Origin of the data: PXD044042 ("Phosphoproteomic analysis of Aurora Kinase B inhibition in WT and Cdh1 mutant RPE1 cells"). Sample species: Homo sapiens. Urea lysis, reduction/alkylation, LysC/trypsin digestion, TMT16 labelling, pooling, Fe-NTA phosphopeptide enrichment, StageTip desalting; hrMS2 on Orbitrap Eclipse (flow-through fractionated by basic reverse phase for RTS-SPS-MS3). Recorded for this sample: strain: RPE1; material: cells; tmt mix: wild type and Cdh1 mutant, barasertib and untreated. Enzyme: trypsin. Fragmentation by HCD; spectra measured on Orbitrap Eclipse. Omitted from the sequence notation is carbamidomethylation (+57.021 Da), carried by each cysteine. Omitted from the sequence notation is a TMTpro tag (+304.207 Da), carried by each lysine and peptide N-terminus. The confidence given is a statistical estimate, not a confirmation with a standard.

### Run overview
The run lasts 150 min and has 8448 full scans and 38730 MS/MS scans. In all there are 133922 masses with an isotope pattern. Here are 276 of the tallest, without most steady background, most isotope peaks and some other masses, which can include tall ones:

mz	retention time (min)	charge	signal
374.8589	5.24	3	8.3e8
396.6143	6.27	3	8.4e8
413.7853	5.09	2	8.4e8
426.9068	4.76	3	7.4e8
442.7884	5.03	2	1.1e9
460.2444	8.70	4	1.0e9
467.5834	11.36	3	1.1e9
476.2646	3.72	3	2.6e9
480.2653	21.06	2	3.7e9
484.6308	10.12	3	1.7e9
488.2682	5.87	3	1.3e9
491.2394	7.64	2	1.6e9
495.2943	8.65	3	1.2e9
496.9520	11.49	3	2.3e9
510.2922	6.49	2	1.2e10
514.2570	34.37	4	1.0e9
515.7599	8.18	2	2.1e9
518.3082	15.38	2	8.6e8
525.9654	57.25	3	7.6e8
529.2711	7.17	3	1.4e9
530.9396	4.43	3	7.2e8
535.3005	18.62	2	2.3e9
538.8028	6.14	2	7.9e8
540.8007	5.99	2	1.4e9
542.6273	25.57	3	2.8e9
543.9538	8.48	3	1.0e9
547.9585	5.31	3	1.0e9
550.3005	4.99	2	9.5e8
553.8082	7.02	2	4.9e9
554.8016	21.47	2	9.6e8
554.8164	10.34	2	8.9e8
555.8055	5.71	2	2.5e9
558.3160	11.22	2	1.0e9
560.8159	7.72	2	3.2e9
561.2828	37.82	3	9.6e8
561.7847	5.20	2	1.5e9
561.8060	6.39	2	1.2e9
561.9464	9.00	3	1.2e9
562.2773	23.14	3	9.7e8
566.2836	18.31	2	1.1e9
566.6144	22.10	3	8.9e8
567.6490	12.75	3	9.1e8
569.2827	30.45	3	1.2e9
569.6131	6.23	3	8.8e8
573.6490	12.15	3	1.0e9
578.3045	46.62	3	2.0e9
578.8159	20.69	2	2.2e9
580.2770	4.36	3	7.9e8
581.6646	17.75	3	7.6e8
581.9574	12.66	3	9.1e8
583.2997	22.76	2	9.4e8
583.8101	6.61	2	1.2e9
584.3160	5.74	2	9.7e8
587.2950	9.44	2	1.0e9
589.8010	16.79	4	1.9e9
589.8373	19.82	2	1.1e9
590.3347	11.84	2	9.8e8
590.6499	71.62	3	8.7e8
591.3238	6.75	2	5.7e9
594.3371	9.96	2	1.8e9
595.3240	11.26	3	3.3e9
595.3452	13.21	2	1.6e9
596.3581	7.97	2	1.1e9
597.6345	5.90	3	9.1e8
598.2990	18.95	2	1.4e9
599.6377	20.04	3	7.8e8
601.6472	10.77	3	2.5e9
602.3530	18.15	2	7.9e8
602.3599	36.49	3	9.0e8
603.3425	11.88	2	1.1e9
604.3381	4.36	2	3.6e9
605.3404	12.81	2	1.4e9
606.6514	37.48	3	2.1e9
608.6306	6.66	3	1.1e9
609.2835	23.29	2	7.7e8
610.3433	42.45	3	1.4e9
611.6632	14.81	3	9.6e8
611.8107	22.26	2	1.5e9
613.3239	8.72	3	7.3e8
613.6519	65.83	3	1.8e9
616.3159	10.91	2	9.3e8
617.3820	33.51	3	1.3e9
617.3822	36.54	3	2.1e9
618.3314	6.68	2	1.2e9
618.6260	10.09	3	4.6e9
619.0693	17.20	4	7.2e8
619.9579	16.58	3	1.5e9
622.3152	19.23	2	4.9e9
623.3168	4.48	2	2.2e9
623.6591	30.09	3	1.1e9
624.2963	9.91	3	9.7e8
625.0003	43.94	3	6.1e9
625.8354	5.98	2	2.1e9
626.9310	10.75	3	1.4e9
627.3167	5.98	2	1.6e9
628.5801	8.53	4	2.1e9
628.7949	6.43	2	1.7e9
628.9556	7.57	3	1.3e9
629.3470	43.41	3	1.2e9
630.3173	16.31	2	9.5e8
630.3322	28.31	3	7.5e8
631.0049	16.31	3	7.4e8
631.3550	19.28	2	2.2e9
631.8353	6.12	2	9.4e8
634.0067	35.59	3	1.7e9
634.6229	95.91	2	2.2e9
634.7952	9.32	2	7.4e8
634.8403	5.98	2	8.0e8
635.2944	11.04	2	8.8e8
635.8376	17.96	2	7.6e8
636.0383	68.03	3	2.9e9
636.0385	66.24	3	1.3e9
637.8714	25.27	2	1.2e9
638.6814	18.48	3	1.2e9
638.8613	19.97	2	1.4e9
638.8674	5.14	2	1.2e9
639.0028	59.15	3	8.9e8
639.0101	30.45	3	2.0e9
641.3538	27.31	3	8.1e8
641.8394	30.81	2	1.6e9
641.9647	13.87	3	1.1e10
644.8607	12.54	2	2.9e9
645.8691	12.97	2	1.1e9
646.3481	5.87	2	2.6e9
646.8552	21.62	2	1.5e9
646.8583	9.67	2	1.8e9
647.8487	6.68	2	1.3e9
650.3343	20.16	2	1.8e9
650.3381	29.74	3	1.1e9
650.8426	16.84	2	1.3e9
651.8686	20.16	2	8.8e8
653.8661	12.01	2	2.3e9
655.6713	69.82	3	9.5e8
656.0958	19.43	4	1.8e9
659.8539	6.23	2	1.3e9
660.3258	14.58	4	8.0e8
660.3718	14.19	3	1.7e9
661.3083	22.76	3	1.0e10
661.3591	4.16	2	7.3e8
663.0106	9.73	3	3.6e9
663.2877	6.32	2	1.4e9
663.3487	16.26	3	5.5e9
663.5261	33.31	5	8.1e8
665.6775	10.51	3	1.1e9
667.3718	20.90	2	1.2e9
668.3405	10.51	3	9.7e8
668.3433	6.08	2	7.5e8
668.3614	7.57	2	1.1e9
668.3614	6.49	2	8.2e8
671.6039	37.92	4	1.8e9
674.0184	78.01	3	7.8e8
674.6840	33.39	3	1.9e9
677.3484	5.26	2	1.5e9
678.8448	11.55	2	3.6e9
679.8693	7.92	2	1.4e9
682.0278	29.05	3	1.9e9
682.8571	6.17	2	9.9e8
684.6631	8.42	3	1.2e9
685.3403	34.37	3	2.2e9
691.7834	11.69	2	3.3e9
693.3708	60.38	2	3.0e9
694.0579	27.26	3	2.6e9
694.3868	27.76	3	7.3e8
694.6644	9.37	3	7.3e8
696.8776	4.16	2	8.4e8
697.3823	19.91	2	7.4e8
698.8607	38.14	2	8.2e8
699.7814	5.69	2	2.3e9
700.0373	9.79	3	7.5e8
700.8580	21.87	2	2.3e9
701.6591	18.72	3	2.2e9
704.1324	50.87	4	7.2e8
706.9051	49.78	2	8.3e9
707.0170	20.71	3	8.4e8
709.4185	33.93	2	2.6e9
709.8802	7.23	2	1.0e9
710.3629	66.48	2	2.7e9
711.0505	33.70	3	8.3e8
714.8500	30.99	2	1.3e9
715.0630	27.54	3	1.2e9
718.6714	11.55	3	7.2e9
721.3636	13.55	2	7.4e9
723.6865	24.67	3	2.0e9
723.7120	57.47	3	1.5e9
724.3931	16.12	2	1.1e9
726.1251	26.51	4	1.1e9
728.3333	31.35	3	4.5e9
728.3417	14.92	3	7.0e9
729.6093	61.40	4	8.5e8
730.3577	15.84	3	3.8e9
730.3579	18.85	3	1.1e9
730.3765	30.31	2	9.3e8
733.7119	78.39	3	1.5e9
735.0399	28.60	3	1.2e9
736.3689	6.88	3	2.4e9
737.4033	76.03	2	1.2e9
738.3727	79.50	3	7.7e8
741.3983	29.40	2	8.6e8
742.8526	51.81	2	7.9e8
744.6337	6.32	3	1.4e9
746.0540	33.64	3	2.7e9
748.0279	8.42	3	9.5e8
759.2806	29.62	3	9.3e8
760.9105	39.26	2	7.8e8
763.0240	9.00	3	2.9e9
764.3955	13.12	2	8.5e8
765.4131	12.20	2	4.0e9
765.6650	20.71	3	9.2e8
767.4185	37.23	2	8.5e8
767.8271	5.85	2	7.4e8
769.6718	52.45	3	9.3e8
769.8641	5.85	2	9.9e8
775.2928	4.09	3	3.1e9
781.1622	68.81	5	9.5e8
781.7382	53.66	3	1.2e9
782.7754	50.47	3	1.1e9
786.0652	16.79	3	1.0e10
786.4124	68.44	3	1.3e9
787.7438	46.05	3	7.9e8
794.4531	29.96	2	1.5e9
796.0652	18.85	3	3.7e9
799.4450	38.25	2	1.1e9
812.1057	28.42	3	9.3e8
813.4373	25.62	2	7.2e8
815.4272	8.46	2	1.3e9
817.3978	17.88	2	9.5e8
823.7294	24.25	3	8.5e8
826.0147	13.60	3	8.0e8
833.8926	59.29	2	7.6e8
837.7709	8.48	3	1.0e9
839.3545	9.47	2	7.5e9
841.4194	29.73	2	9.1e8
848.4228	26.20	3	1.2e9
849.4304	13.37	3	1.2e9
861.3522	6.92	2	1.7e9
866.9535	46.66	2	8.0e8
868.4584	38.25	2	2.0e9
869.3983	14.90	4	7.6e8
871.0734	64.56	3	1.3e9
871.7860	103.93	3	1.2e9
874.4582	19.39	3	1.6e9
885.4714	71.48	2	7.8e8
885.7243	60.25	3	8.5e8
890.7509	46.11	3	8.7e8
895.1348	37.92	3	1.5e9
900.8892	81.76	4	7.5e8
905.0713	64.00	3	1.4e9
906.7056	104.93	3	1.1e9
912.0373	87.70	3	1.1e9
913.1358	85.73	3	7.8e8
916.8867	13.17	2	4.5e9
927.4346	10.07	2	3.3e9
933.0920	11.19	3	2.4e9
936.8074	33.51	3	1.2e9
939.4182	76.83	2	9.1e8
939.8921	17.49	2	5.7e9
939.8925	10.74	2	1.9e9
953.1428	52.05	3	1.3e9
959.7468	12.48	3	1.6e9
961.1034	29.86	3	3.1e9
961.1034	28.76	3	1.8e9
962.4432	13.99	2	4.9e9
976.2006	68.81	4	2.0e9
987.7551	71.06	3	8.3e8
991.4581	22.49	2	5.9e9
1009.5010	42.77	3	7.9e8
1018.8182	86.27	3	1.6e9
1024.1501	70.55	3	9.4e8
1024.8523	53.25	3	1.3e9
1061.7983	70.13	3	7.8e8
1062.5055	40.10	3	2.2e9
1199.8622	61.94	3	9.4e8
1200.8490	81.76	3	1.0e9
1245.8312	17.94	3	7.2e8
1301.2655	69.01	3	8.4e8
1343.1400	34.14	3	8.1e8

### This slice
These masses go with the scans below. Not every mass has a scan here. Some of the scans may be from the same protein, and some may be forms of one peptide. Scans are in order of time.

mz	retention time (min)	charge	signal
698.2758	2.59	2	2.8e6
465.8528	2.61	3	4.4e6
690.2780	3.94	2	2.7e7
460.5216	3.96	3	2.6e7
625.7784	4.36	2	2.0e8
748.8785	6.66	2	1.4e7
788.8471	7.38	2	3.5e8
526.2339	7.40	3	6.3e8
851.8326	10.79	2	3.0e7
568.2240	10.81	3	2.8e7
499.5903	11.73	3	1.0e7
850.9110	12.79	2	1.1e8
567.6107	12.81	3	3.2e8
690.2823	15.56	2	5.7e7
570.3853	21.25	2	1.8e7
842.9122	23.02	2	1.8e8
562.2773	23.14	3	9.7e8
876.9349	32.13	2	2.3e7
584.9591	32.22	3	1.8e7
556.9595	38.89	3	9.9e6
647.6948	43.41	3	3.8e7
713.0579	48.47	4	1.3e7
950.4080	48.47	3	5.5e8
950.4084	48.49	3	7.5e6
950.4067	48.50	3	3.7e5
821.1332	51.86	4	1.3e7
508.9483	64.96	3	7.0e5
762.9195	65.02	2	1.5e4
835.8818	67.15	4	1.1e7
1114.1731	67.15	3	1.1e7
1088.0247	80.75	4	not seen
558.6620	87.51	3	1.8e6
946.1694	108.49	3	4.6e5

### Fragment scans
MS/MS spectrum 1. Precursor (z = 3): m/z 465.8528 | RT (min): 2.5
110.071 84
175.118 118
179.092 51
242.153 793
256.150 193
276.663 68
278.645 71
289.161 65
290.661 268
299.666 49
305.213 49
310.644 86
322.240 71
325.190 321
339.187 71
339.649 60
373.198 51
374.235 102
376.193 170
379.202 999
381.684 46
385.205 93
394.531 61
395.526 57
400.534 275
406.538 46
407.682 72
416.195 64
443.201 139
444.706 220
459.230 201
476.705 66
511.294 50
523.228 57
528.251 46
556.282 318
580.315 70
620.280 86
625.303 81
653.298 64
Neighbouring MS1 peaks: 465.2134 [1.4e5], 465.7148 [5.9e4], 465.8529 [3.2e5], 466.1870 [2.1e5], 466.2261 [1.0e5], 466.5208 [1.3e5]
Call: S[Phospho]HS[Phospho]PM[Oxidation]SNR
ID confidence: 99%
Fragment matches:
110.071 H immonium
175.118 y1
256.150 b2-H3PO4(2+)
278.645 y5-CH4SO(2+)
289.161 y2
305.213 intact tag
310.644 y5(2+)
339.649 b3-H3PO4(2+)
376.193 y3
459.230 y4-CH4SO
511.294 b2-H3PO4
523.228 y4
556.282 y5-CH4SO
620.280 y5

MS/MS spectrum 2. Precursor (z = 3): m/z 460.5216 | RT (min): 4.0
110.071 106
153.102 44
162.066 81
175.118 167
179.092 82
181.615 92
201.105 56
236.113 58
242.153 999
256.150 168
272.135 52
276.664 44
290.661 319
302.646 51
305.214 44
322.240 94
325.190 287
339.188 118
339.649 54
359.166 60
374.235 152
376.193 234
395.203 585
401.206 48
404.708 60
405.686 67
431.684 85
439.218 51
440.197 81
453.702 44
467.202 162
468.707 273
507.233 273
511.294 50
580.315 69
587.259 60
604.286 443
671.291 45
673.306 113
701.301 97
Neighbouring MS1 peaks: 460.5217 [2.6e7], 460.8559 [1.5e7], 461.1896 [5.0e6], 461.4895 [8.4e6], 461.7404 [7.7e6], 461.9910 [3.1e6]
Against scan 1, the neutral mass is about 15.99 Da lighter. Shared peaks include scan 1's y1 and y3. Shifted by that mass, divided by the ion's charge: that scan's y4 to 507.233, y5 to 604.286, y5(2+) to 302.646.
Call: S[Phospho]HS[Phospho]PMSNR
ID confidence: 99%
Fragment matches:
110.071 H immonium
175.118 y1
256.150 b2-H3PO4(2+)
272.135 y2-NH3
302.646 y5(2+)
305.214 intact tag
339.649 b3-H3PO4(2+)
359.166 y3-NH3
376.193 y3
405.686 y7-H3PO4(2+)
507.233 y4
511.294 b2-H3PO4
587.259 y5-NH3
604.286 y5
673.306 y6-H3PO4

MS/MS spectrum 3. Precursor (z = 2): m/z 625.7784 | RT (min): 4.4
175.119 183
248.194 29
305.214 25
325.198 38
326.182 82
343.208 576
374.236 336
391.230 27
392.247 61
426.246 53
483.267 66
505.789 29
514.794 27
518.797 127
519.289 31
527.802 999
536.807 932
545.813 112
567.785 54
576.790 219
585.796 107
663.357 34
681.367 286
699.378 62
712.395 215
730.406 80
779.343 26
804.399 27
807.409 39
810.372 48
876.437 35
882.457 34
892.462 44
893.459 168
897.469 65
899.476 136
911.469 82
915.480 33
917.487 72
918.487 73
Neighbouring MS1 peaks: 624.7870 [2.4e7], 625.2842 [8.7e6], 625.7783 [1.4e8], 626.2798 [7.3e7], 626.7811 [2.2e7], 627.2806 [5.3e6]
Call: S[Phospho]PTGT[Phospho]PAR
ID confidence: 98%
Fragment matches:
175.119 y1
305.214 intact tag
325.198 y3-H2O
326.182 y3-NH3
343.208 y3
426.246 y4-H3PO4
483.267 y5-H3PO4
576.790 p-H3PO4(2+)
681.367 y7-H3PO4
779.343 y7
810.372 b5-H3PO4

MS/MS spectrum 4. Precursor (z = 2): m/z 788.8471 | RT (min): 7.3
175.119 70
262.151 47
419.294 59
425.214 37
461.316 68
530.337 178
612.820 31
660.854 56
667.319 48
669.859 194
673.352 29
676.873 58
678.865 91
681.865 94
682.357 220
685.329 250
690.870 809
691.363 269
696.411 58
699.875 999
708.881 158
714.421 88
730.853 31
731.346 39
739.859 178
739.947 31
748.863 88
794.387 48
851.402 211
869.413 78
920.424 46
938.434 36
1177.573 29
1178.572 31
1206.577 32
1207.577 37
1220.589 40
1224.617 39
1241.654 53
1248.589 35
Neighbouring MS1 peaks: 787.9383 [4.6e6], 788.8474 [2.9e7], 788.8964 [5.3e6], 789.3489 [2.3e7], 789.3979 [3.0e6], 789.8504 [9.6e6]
Call: RS[Phospho]PS[Phospho]PYYSR
ID confidence: 99%
Fragment matches:
175.119 y1
262.151 y2
425.214 y3
461.316 b1
530.337 b2-H3PO4
667.319 y5-H2O
685.329 y5
739.859 p-H3PO4(2+)
794.387 b4-H3PO4
851.402 y7-H3PO4

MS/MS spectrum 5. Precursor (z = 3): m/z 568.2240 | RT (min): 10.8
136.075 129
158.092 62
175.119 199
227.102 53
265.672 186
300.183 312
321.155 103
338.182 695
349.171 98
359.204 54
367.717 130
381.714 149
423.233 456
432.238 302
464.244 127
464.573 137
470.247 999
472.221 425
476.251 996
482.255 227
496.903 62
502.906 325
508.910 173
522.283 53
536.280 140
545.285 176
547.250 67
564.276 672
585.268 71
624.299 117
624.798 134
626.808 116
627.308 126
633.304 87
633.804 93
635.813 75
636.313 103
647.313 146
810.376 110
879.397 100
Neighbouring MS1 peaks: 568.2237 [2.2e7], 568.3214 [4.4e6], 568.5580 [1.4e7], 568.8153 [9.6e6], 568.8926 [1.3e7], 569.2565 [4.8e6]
Call: S[Phospho]RS[Phospho]YT[Phospho]PEYR
ID confidence: 98%
Fragment matches:
136.075 Y immonium
158.092 y1-NH3
175.119 y1
265.672 b2-H3PO4(2+)
321.155 y2-NH3
338.182 y2
349.171 b3-H3PO4(2+)
472.221 b1
547.250 y4-NH3
564.276 y4
647.313 y5-H3PO4
810.376 y6-H3PO4

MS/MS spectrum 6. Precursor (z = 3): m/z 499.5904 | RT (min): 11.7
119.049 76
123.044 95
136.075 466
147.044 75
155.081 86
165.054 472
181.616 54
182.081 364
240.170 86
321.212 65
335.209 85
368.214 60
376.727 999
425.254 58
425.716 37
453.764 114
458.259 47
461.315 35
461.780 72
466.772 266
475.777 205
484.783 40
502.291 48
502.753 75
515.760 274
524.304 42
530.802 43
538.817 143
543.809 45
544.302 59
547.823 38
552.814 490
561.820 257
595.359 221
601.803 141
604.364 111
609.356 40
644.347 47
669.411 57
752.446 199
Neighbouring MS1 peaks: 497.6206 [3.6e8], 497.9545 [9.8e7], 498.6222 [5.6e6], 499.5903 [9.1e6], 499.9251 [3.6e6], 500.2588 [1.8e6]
Call: RAHT[Phospho]PTPGIY
ID confidence: 99%
Fragment matches:
136.075 Y immonium
155.081 PG internal
182.081 y1
335.209 b3(2+)
376.727 b4-H3PO4(2+)
425.254 b5-H3PO4(2+)
425.716 b4(2+)
461.315 b1
475.777 b6-H3PO4(2+)
515.760 b6-H2O(2+)
524.304 b7-H3PO4(2+)
552.814 b8-H3PO4(2+)
601.803 b8(2+)
609.356 b9-H3PO4(2+)
669.411 b3
752.446 b4-H3PO4

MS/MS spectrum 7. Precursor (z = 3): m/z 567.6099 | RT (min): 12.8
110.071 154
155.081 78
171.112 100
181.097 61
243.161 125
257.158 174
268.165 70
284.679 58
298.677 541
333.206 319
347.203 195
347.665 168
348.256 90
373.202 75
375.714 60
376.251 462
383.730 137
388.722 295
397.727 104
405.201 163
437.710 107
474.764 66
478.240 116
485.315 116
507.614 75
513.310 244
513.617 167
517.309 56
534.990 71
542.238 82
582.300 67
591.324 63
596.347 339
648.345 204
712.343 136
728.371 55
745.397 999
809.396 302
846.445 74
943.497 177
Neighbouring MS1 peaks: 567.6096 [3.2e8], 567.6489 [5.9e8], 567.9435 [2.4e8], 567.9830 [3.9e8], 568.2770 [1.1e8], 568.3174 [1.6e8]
Call: AHT[Phospho]PTPGIYM[Oxidation]GR
ID confidence: 99%
Fragment matches:
110.071 H immonium
155.081 PG internal
171.112 GI internal
257.158 b2(2+)
268.165 PGI internal
298.677 b3-H3PO4(2+)
347.203 b4-H3PO4(2+)
347.665 b3(2+)
348.256 a1
373.202 y7-CH4SO(2+)
376.251 b1
397.727 b5-H3PO4(2+)
405.201 y7(2+)
437.710 b5-H2O(2+)
474.764 b7-H3PO4(2+)
478.240 y4-CH4SO
485.315 a2
513.310 b2
542.238 y4
591.324 y5-CH4SO
596.347 b3-H3PO4
648.345 y6-CH4SO
712.343 y6
745.397 y7-CH4SO
809.396 y7
846.445 y8-CH4SO
943.497 y9-CH4SO

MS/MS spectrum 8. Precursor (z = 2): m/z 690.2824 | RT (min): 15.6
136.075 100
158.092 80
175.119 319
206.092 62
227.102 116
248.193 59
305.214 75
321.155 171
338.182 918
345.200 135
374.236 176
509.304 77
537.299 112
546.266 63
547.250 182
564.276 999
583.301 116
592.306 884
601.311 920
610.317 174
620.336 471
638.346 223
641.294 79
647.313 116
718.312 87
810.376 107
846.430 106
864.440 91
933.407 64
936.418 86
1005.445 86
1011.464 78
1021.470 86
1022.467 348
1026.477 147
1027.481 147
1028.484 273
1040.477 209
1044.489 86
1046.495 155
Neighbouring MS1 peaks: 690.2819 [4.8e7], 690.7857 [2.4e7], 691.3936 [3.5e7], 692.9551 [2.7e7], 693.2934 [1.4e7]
Relative to scan 5, this peptide measures about 323.10 Da lighter. The peaks in common include scan 5's y1, y2 and y4.
Call: S[Phospho]YT[Phospho]PEYR
ID confidence: 99%
Fragment matches:
136.075 Y immonium
158.092 y1-NH3
175.119 y1
305.214 intact tag
321.155 y2-NH3
338.182 y2
537.299 b2-H3PO4
546.266 y4-H2O
547.250 y4-NH3
564.276 y4
641.294 p-H3PO4(2+)
647.313 y5-H3PO4
718.312 b3-H3PO4
810.376 y6-H3PO4

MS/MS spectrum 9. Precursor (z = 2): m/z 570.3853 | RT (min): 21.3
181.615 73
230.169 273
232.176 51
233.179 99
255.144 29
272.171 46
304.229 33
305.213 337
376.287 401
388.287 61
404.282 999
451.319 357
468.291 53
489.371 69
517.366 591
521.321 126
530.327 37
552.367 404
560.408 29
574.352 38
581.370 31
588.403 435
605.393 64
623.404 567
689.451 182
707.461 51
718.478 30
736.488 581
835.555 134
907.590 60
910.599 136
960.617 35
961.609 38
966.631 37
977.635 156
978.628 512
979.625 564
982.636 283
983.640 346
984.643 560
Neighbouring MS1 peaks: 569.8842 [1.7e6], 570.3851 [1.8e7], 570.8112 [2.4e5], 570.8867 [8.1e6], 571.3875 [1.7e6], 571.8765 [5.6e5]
Call: unidentified

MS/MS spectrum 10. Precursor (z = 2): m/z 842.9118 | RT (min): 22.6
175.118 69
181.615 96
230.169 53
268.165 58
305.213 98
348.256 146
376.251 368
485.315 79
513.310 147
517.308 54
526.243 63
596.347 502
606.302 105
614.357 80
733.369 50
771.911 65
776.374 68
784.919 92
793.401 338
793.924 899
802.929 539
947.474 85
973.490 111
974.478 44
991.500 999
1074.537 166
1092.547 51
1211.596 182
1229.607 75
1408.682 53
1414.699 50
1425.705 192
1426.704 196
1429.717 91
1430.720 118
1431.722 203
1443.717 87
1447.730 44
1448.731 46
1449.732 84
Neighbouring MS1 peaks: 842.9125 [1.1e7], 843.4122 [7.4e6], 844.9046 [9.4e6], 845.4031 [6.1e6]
Compared with scan 7, the neutral mass is about 16.00 Da lighter. Recurring here: scan 7's b1 and b2. Shifted by that mass: scan 7's y4 to 526.243, y7 to 793.401.
Call: AHT[Phospho]PTPGIYMGR
ID confidence: 95%
Fragment matches:
175.118 y1
268.165 PGI internal
305.213 intact tag
348.256 a1
376.251 b1
485.315 a2
513.310 b2
526.243 y4
596.347 b3-H3PO4
606.302 y11-H3PO4(2+)
776.374 y7-NH3
793.401 y7
793.924 p-H3PO4(2+)
973.490 y9-H2O
974.478 y9-NH3
991.500 y9
1074.537 y10-H3PO4
1211.596 y11-H3PO4

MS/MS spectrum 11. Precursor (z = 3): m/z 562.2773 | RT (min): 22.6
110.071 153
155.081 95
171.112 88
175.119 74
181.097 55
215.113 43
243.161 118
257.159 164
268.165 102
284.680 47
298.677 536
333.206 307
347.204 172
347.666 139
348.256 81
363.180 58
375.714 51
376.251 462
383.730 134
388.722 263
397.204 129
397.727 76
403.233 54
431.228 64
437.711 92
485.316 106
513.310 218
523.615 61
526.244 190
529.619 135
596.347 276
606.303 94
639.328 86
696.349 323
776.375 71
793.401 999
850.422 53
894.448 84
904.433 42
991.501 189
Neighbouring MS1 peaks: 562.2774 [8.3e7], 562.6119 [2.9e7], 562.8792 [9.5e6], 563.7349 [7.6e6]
The same neutral mass as scan 10, at another charge and at about the same time. The peaks in common include that scan's b1, b2, y1, y4, y7 and y9.
Call: AHT[Phospho]PTPGIYMGR
ID confidence: 99%
Fragment matches:
110.071 H immonium
155.081 PG internal
171.112 GI internal
175.119 y1
215.113 y2-NH3
257.159 b2(2+)
268.165 PGI internal
298.677 b3-H3PO4(2+)
347.204 b4-H3PO4(2+)
347.666 b3(2+)
348.256 a1
363.180 y3
376.251 b1
397.204 y7(2+)
397.727 b5-H3PO4(2+)
431.228 PGIY internal
437.711 b5-H2O(2+)
485.316 a2
513.310 b2
526.244 y4
529.619 p-H3PO4(3+)
596.347 b3-H3PO4
606.303 y11-H3PO4(2+)
639.328 y5
696.349 y6
776.375 y7-NH3
793.401 y7
894.448 y8
991.501 y9

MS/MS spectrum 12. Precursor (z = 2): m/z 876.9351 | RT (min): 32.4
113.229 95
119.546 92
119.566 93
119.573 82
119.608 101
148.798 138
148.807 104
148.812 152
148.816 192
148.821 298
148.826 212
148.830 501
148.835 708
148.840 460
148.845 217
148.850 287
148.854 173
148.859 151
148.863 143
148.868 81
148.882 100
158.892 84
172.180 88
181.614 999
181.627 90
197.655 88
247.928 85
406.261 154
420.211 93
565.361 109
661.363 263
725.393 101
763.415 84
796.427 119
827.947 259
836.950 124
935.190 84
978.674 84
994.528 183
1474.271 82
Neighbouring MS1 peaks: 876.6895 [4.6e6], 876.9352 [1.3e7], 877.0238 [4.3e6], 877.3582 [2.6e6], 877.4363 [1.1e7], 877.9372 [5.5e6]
Call: TWS[Phospho]PTACGGK
ID confidence: 99%
Fragment matches:
406.261 b1
565.361 y3
661.363 b3-H3PO4
725.393 y4
796.427 y5
827.947 p-H3PO4(2+)
994.528 y7

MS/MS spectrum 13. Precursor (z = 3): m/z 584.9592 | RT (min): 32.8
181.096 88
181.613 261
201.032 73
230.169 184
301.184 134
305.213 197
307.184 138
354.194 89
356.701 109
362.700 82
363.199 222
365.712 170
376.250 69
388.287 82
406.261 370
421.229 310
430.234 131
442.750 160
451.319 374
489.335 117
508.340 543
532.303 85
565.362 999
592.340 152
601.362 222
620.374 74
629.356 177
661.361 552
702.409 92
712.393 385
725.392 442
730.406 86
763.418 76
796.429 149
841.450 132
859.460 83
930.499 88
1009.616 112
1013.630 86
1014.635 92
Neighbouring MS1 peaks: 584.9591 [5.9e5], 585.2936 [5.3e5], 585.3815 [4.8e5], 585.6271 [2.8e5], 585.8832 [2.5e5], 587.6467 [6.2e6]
Same neutral mass as scan 12, in a different charge state and at about the same time. Recurring here: scan 12's b1, y3, y4 and y5.
Call: TWS[Phospho]PTACGGK
ID confidence: 98%
Fragment matches:
305.213 intact tag
363.199 y4(2+)
406.261 b1
451.319 y1
508.340 y2
565.362 y3
592.340 b2
661.361 b3-H3PO4
725.392 y4
796.429 y5
859.460 b5-H3PO4
930.499 b6-H3PO4

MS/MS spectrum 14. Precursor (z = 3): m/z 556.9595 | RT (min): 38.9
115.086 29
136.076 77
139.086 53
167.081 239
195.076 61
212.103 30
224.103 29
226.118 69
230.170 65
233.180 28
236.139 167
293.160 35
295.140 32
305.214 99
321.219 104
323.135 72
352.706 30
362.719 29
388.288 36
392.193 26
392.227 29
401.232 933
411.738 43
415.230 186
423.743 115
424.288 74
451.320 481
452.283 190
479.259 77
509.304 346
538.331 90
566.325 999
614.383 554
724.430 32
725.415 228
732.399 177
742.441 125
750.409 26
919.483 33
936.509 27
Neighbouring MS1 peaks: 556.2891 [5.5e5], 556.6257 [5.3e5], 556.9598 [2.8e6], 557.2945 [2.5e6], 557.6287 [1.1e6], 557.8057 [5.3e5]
Call: FGGPS[Phospho]PQYK
ID confidence: 99%
Fragment matches:
136.076 Y immonium
212.103 GGP internal
226.118 PQ internal
305.214 intact tag
411.738 y4-NH3(2+)
424.288 a1
451.320 y1
452.283 b1
509.304 b2
538.331 a3
566.325 b3
614.383 y2
724.430 y3-H2O
725.415 y3-NH3
732.399 b5-H3PO4
742.441 y3

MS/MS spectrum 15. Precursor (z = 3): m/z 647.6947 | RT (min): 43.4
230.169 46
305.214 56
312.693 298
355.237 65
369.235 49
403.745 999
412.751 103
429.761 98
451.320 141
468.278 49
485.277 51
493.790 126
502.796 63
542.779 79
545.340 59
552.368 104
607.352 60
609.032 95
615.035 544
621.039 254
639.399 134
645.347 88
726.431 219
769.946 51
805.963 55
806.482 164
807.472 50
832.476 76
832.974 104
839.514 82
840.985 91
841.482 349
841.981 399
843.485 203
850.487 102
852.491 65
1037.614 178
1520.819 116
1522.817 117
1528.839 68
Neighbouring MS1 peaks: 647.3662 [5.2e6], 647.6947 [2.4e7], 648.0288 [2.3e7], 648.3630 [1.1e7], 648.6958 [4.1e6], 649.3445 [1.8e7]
Call: YRLS[Phospho]PTLSSTK
ID confidence: 98%
Fragment matches:
305.214 intact tag
312.693 b2(2+)
369.235 b3(2+)
403.745 b4-H3PO4(2+)
451.320 y1
468.278 b1
502.796 b6-H3PO4(2+)
542.779 b6-H2O(2+)
552.368 y2
607.352 b2-NH3
615.035 p-H3PO4(3+)
639.399 y3
726.431 y4
806.482 b4-H3PO4
839.514 y5
1037.614 y7

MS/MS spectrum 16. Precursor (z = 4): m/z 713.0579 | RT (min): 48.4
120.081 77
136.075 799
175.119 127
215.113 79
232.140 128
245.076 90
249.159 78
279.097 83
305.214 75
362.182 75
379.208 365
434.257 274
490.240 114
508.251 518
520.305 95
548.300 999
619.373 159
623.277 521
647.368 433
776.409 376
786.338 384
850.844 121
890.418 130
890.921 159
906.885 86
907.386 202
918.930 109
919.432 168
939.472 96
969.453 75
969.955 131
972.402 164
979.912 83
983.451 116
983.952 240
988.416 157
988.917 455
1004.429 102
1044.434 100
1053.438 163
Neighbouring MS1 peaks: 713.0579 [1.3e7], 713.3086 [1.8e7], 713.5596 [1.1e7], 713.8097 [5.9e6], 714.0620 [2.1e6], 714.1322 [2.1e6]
Call: ENVEYIEREES[Phospho]DGEYDEFGR
ID confidence: 99%
Fragment matches:
120.081 F immonium
136.075 Y immonium
175.119 y1
215.113 y2-NH3
232.140 y2
245.076 DE internal
279.097 YD internal
305.214 intact tag
362.182 y3-NH3
379.208 y3
434.257 b1
490.240 y4-H2O
508.251 y4
520.305 a2
548.300 b2
619.373 a3
623.277 y5
647.368 b3
776.409 b4
786.338 y6
890.418 b12-H3PO4(2+)
890.921 b12-H3PO4(2+) 13C
906.885 y15-H3PO4(2+)
918.930 b13-H3PO4(2+)
919.432 b13-H3PO4(2+) 13C
939.472 b5
972.402 y8
983.451 b14-H3PO4(2+)
983.952 b14-H3PO4(2+) 13C
988.416 y16-H3PO4(2+)

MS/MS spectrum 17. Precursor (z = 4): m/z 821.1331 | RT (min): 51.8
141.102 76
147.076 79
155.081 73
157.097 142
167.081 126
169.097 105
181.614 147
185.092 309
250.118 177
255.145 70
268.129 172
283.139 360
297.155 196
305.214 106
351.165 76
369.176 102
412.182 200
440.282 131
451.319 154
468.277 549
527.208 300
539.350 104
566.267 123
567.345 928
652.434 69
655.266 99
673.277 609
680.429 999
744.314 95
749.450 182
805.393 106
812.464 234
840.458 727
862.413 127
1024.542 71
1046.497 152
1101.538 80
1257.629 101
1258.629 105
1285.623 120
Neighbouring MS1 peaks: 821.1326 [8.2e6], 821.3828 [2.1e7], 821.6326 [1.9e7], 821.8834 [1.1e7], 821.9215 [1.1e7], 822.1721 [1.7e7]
Call: YVLCPSTT[Phospho]PSPAQPADRGSPAAPGQEDGA
ID confidence: 30%
Could also be: YVLCPSTTPSPAQPADRGS[Phospho]PAAPGQEDGA 25%; YVLCPSTTPS[Phospho]PAQPADRGSPAAPGQEDGA 20%; YVLCPST[Phospho]TPSPAQPADRGSPAAPGQEDGA 10%
Localization is not certain.
Fragment matches (best match):
141.102 PA-CO internal
147.076 y2
155.081 PG internal
157.097 PS-CO internal
167.081 PS-H2O internal
169.097 PA internal
185.092 PS internal
283.139 PGQ internal
297.155 PAQ internal
305.214 intact tag
412.182 QPAD internal
440.282 a1
468.277 b1
527.208 PGQED internal
539.350 a2
567.345 b2
652.434 a3
655.266 y7-H2O
673.277 y7
680.429 b3
744.314 y8
812.464 a4
840.458 b4
1024.542 b6

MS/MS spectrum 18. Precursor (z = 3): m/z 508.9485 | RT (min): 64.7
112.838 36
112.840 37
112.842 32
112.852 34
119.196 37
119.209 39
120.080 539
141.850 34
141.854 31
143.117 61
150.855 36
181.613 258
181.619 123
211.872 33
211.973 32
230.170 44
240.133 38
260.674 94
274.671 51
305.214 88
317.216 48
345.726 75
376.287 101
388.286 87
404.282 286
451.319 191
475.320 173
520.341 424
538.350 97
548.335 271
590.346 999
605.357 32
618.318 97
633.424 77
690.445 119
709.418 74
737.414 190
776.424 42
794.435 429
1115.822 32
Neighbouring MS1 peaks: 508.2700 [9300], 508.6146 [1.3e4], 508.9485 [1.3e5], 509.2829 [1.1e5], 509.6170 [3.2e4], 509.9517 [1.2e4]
Call: VADFGLS[Phospho]K
ID confidence: 98%
Fragment matches:
120.080 F immonium
260.674 y2-H3PO4(2+)
305.214 intact tag
317.216 y3-H3PO4(2+)
345.726 y4-H3PO4(2+)
376.287 a1
404.282 b1
451.319 y1
475.320 b2
520.341 y2-H3PO4
590.346 b3
618.318 y2
633.424 y3-H3PO4
690.445 y4-H3PO4
709.418 a4
737.414 b4
776.424 b5-H2O
794.435 b5

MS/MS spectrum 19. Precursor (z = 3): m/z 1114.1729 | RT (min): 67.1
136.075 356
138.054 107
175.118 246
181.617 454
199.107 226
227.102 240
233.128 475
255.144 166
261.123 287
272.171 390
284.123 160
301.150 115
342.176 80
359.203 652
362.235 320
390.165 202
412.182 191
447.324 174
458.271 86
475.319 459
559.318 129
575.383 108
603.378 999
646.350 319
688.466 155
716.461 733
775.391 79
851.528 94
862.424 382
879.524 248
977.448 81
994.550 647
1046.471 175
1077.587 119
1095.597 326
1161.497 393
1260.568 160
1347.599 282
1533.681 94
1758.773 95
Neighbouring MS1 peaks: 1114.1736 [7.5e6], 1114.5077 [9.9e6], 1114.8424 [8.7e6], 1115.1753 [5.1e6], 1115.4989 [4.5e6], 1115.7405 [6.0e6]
Call: GIQLYDTPYEPEGQSVDS[Phospho]DSESTVSPR
ID confidence: 99%
Fragment matches:
136.075 Y immonium
175.118 y1
199.107 TP internal
227.102 EP internal
233.128 PY-CO internal
255.144 y2-NH3
261.123 PY internal
272.171 y2
284.123 PEG internal
342.176 y3-NH3
359.203 y3
362.235 b1
390.165 PYE internal
412.182 PEGQ internal
447.324 a2
458.271 y4
475.319 b2
559.318 y5
575.383 a3
603.378 b3
646.350 y6
688.466 a4
716.461 b4
775.391 y7
851.528 a5
862.424 y8
879.524 b5
977.448 y9
994.550 b6
1046.471 y10-H3PO4
1077.587 b7-H2O
1095.597 b7
1161.497 y11-H3PO4
1260.568 y12-H3PO4
1347.599 y13-H3PO4
1758.773 y17-H3PO4

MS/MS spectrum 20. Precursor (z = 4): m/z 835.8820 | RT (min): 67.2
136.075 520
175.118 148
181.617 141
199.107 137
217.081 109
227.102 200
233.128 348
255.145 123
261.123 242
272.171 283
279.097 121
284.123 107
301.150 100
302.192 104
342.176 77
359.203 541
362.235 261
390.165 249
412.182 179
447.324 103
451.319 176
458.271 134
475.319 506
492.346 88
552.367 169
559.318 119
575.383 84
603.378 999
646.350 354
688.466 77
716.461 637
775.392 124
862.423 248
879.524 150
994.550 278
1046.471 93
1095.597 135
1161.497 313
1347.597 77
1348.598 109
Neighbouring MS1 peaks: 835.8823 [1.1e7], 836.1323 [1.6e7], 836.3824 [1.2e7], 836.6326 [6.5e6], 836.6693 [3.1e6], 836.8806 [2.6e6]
Same neutral mass as scan 19, in a different charge state and at about the same time. The peaks in common include that scan's y1, y2, y3, y4, y5, y6, y7 and y8.
Call: GIQLYDTPYEPEGQSVDS[Phospho]DSESTVSPR
ID confidence: 95%
Fragment matches:
136.075 Y immonium
175.118 y1
199.107 TP internal
217.081 DT internal
227.102 EP internal
233.128 PY-CO internal
255.145 y2-NH3
261.123 PY internal
272.171 y2
279.097 YD internal
284.123 PEG internal
342.176 y3-NH3
359.203 y3
362.235 b1
390.165 PYE internal
412.182 PEGQ internal
447.324 a2
458.271 y4
475.319 b2
559.318 y5
575.383 a3
603.378 b3
646.350 y6
688.466 a4
716.461 b4
775.392 y7
862.423 y8
879.524 b5
994.550 b6
1046.471 y10-H3PO4
1095.597 b7
1161.497 y11-H3PO4
1347.597 y13-H3PO4
1348.598 y13-H3PO4 13C

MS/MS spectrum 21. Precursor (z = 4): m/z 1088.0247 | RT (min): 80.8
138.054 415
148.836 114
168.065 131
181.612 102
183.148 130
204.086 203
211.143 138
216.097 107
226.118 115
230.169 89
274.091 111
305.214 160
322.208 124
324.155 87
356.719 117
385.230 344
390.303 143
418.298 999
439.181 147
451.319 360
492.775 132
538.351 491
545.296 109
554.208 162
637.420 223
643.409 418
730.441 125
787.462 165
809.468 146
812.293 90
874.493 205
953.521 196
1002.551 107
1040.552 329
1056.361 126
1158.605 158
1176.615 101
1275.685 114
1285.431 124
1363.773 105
Call: LPQSGSQSSVIPSPPEDDEEEDNDEPLLSGSGDVSK
ID confidence: 90%
Fragment matches:
183.148 IP-CO internal
211.143 IP internal
216.097 QS internal
226.118 PQ internal
305.214 intact tag
324.155 PPE internal
390.303 a1
418.298 b1
439.181 PPED internal
451.319 y1
538.351 y2
554.208 PPEDD internal
637.420 y3
643.409 b3
730.441 b4
787.462 b5
809.468 y5
874.493 b6
953.521 y7
1002.551 b7
1040.552 y8
1158.605 b9-H2O
1176.615 b9
1275.685 b10
1363.773 y11

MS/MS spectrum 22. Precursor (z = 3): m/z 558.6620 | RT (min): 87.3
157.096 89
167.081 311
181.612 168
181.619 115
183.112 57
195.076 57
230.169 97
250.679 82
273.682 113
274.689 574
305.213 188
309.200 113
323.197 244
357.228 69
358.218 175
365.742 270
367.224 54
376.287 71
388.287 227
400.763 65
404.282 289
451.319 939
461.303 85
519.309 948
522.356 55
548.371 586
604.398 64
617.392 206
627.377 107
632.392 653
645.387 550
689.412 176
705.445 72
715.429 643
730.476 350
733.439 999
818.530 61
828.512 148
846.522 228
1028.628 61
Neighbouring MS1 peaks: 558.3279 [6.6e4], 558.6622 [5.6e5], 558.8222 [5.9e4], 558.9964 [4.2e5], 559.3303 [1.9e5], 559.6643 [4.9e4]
Call: VDLTLLS[Phospho]PK
ID confidence: 99%
Fragment matches:
274.689 y2(2+)
305.213 intact tag
309.200 y3-H3PO4(2+)
365.742 y4-H3PO4(2+)
376.287 a1
404.282 b1
451.319 y1
519.309 b2
548.371 y2
604.398 a3
617.392 y3-H3PO4
632.392 b3
705.445 a4
715.429 b4-H2O
730.476 y4-H3PO4
733.439 b4
818.530 a5
828.512 b5-H2O
846.522 b5
1028.628 b7-H3PO4

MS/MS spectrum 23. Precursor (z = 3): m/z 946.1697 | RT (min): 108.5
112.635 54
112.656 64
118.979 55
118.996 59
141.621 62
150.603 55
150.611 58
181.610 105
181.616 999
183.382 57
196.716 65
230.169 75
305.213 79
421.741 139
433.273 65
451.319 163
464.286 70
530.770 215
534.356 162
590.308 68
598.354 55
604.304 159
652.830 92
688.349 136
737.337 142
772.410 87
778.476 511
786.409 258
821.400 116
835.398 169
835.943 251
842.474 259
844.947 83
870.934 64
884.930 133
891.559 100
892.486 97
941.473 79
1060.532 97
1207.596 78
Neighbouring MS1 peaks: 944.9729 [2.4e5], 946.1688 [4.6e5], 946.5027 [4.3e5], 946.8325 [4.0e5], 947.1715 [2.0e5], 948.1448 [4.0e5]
Call: QGSERES[Phospho]FPAPVVILPFM[Oxidation]K
ID confidence: 90%
Could also be: QGS[Phospho]ERESFPAPVVILPFM[Oxidation]K 5%
Localization is not certain.
Fragment matches (best match):
305.213 intact tag
421.741 y4(2+)
433.273 b1
451.319 y1
464.286 PAPVV internal
530.770 b7-H3PO4(2+)
534.356 y2-CH4SO
598.354 y2
604.304 b8-H3PO4(2+)
652.830 b9-H3PO4(2+)
737.337 b10(2+)
778.476 y4-CH4SO
786.409 b12-H3PO4(2+)
835.398 b12(2+)
835.943 b13-H3PO4(2+)
842.474 y4
884.930 b13(2+)
891.559 y5-CH4SO
892.486 b14-H3PO4(2+)
941.473 b14(2+)
1060.532 b7-H3PO4
1207.596 b8-H3PO4

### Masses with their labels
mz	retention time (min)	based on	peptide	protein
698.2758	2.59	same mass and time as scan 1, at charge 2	S[Phospho]HS[Phospho]PM[Oxidation]SNR	TRA2A
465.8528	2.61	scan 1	S[Phospho]HS[Phospho]PM[Oxidation]SNR	TRA2A
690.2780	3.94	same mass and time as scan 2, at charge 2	S[Phospho]HS[Phospho]PMSNR	TRA2A
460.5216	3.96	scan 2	S[Phospho]HS[Phospho]PMSNR	TRA2A
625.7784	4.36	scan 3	S[Phospho]PTGT[Phospho]PAR	TRA2A
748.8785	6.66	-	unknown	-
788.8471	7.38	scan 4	RS[Phospho]PS[Phospho]PYYSR	TRA2A (or a close relative)
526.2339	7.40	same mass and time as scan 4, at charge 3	RS[Phospho]PS[Phospho]PYYSR	TRA2A (or a close relative)
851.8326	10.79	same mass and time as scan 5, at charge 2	S[Phospho]RS[Phospho]YT[Phospho]PEYR	TRA2A
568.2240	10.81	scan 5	S[Phospho]RS[Phospho]YT[Phospho]PEYR	TRA2A
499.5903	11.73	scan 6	RAHT[Phospho]PTPGIY	TRA2A
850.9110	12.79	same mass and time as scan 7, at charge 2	AHT[Phospho]PTPGIYM[Oxidation]GR	TRA2A
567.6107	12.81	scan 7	AHT[Phospho]PTPGIYM[Oxidation]GR	TRA2A
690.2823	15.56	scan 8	S[Phospho]YT[Phospho]PEYR	TRA2A
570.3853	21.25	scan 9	unknown	-
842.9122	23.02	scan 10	AHT[Phospho]PTPGIYMGR	TRA2A
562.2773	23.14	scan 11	AHT[Phospho]PTPGIYMGR	TRA2A
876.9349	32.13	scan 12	TWS[Phospho]PTACGGK	SHB
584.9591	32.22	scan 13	TWS[Phospho]PTACGGK	SHB
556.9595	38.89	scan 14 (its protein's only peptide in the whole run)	FGGPS[Phospho]PQYK	USP54 (rests on one peptide)
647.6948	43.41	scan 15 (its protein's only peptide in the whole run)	YRLS[Phospho]PTLSSTK	MCPH1 (rests on one peptide)
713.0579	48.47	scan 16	ENVEYIEREES[Phospho]DGEYDEFGR	ZRANB2
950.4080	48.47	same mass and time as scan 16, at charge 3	ENVEYIEREES[Phospho]DGEYDEFGR	ZRANB2
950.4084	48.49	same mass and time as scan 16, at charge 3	ENVEYIEREES[Phospho]DGEYDEFGR	ZRANB2
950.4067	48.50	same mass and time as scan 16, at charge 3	ENVEYIEREES[Phospho]DGEYDEFGR	ZRANB2
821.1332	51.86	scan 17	YVLCPSTT[Phospho]PSPAQPADRGSPAAPGQEDGA (site uncertain)	AXL
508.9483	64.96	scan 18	VADFGLS[Phospho]K	AXL (or a close relative)
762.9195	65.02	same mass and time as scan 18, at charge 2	VADFGLS[Phospho]K	AXL (or a close relative)
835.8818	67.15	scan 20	GIQLYDTPYEPEGQSVDS[Phospho]DSESTVSPR	SHB
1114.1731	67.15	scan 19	GIQLYDTPYEPEGQSVDS[Phospho]DSESTVSPR	SHB
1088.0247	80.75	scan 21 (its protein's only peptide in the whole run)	LPQSGSQSSVIPSPPEDDEEEDNDEPLLSGSGDVSK	RABGAP1 (rests on one peptide)
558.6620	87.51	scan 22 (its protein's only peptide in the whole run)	VDLTLLS[Phospho]PK	MAP4 (rests on one peptide)
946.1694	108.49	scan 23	QGSERES[Phospho]FPAPVVILPFM[Oxidation]K (site uncertain)	AXL

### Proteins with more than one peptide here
- Scans 1, 2, 3, 4, 5, 6, 7, 8, 10 and 11: 7 peptides of Transformer-2 protein homolog alpha (TRA2A, Q13595). These scans cover residues 20-27, 84-92, 98-105, 199-211 and 259-267 of its 282 residues. 1 of the peptides could also come from a close relative.
- Scans 12, 13, 19 and 20: 2 peptides of SH2 domain-containing adapter protein B (SHB, Q15464). These scans cover residues 209-218 and 293-319 of its 509 residues.
- Scans 17, 18 and 23: 3 peptides of Tyrosine-protein kinase receptor UFO (AXL, P30530). These scans cover residues 606-624, 688-695 and 866-894 of its 894 residues. 1 of the peptides could also come from a close relative.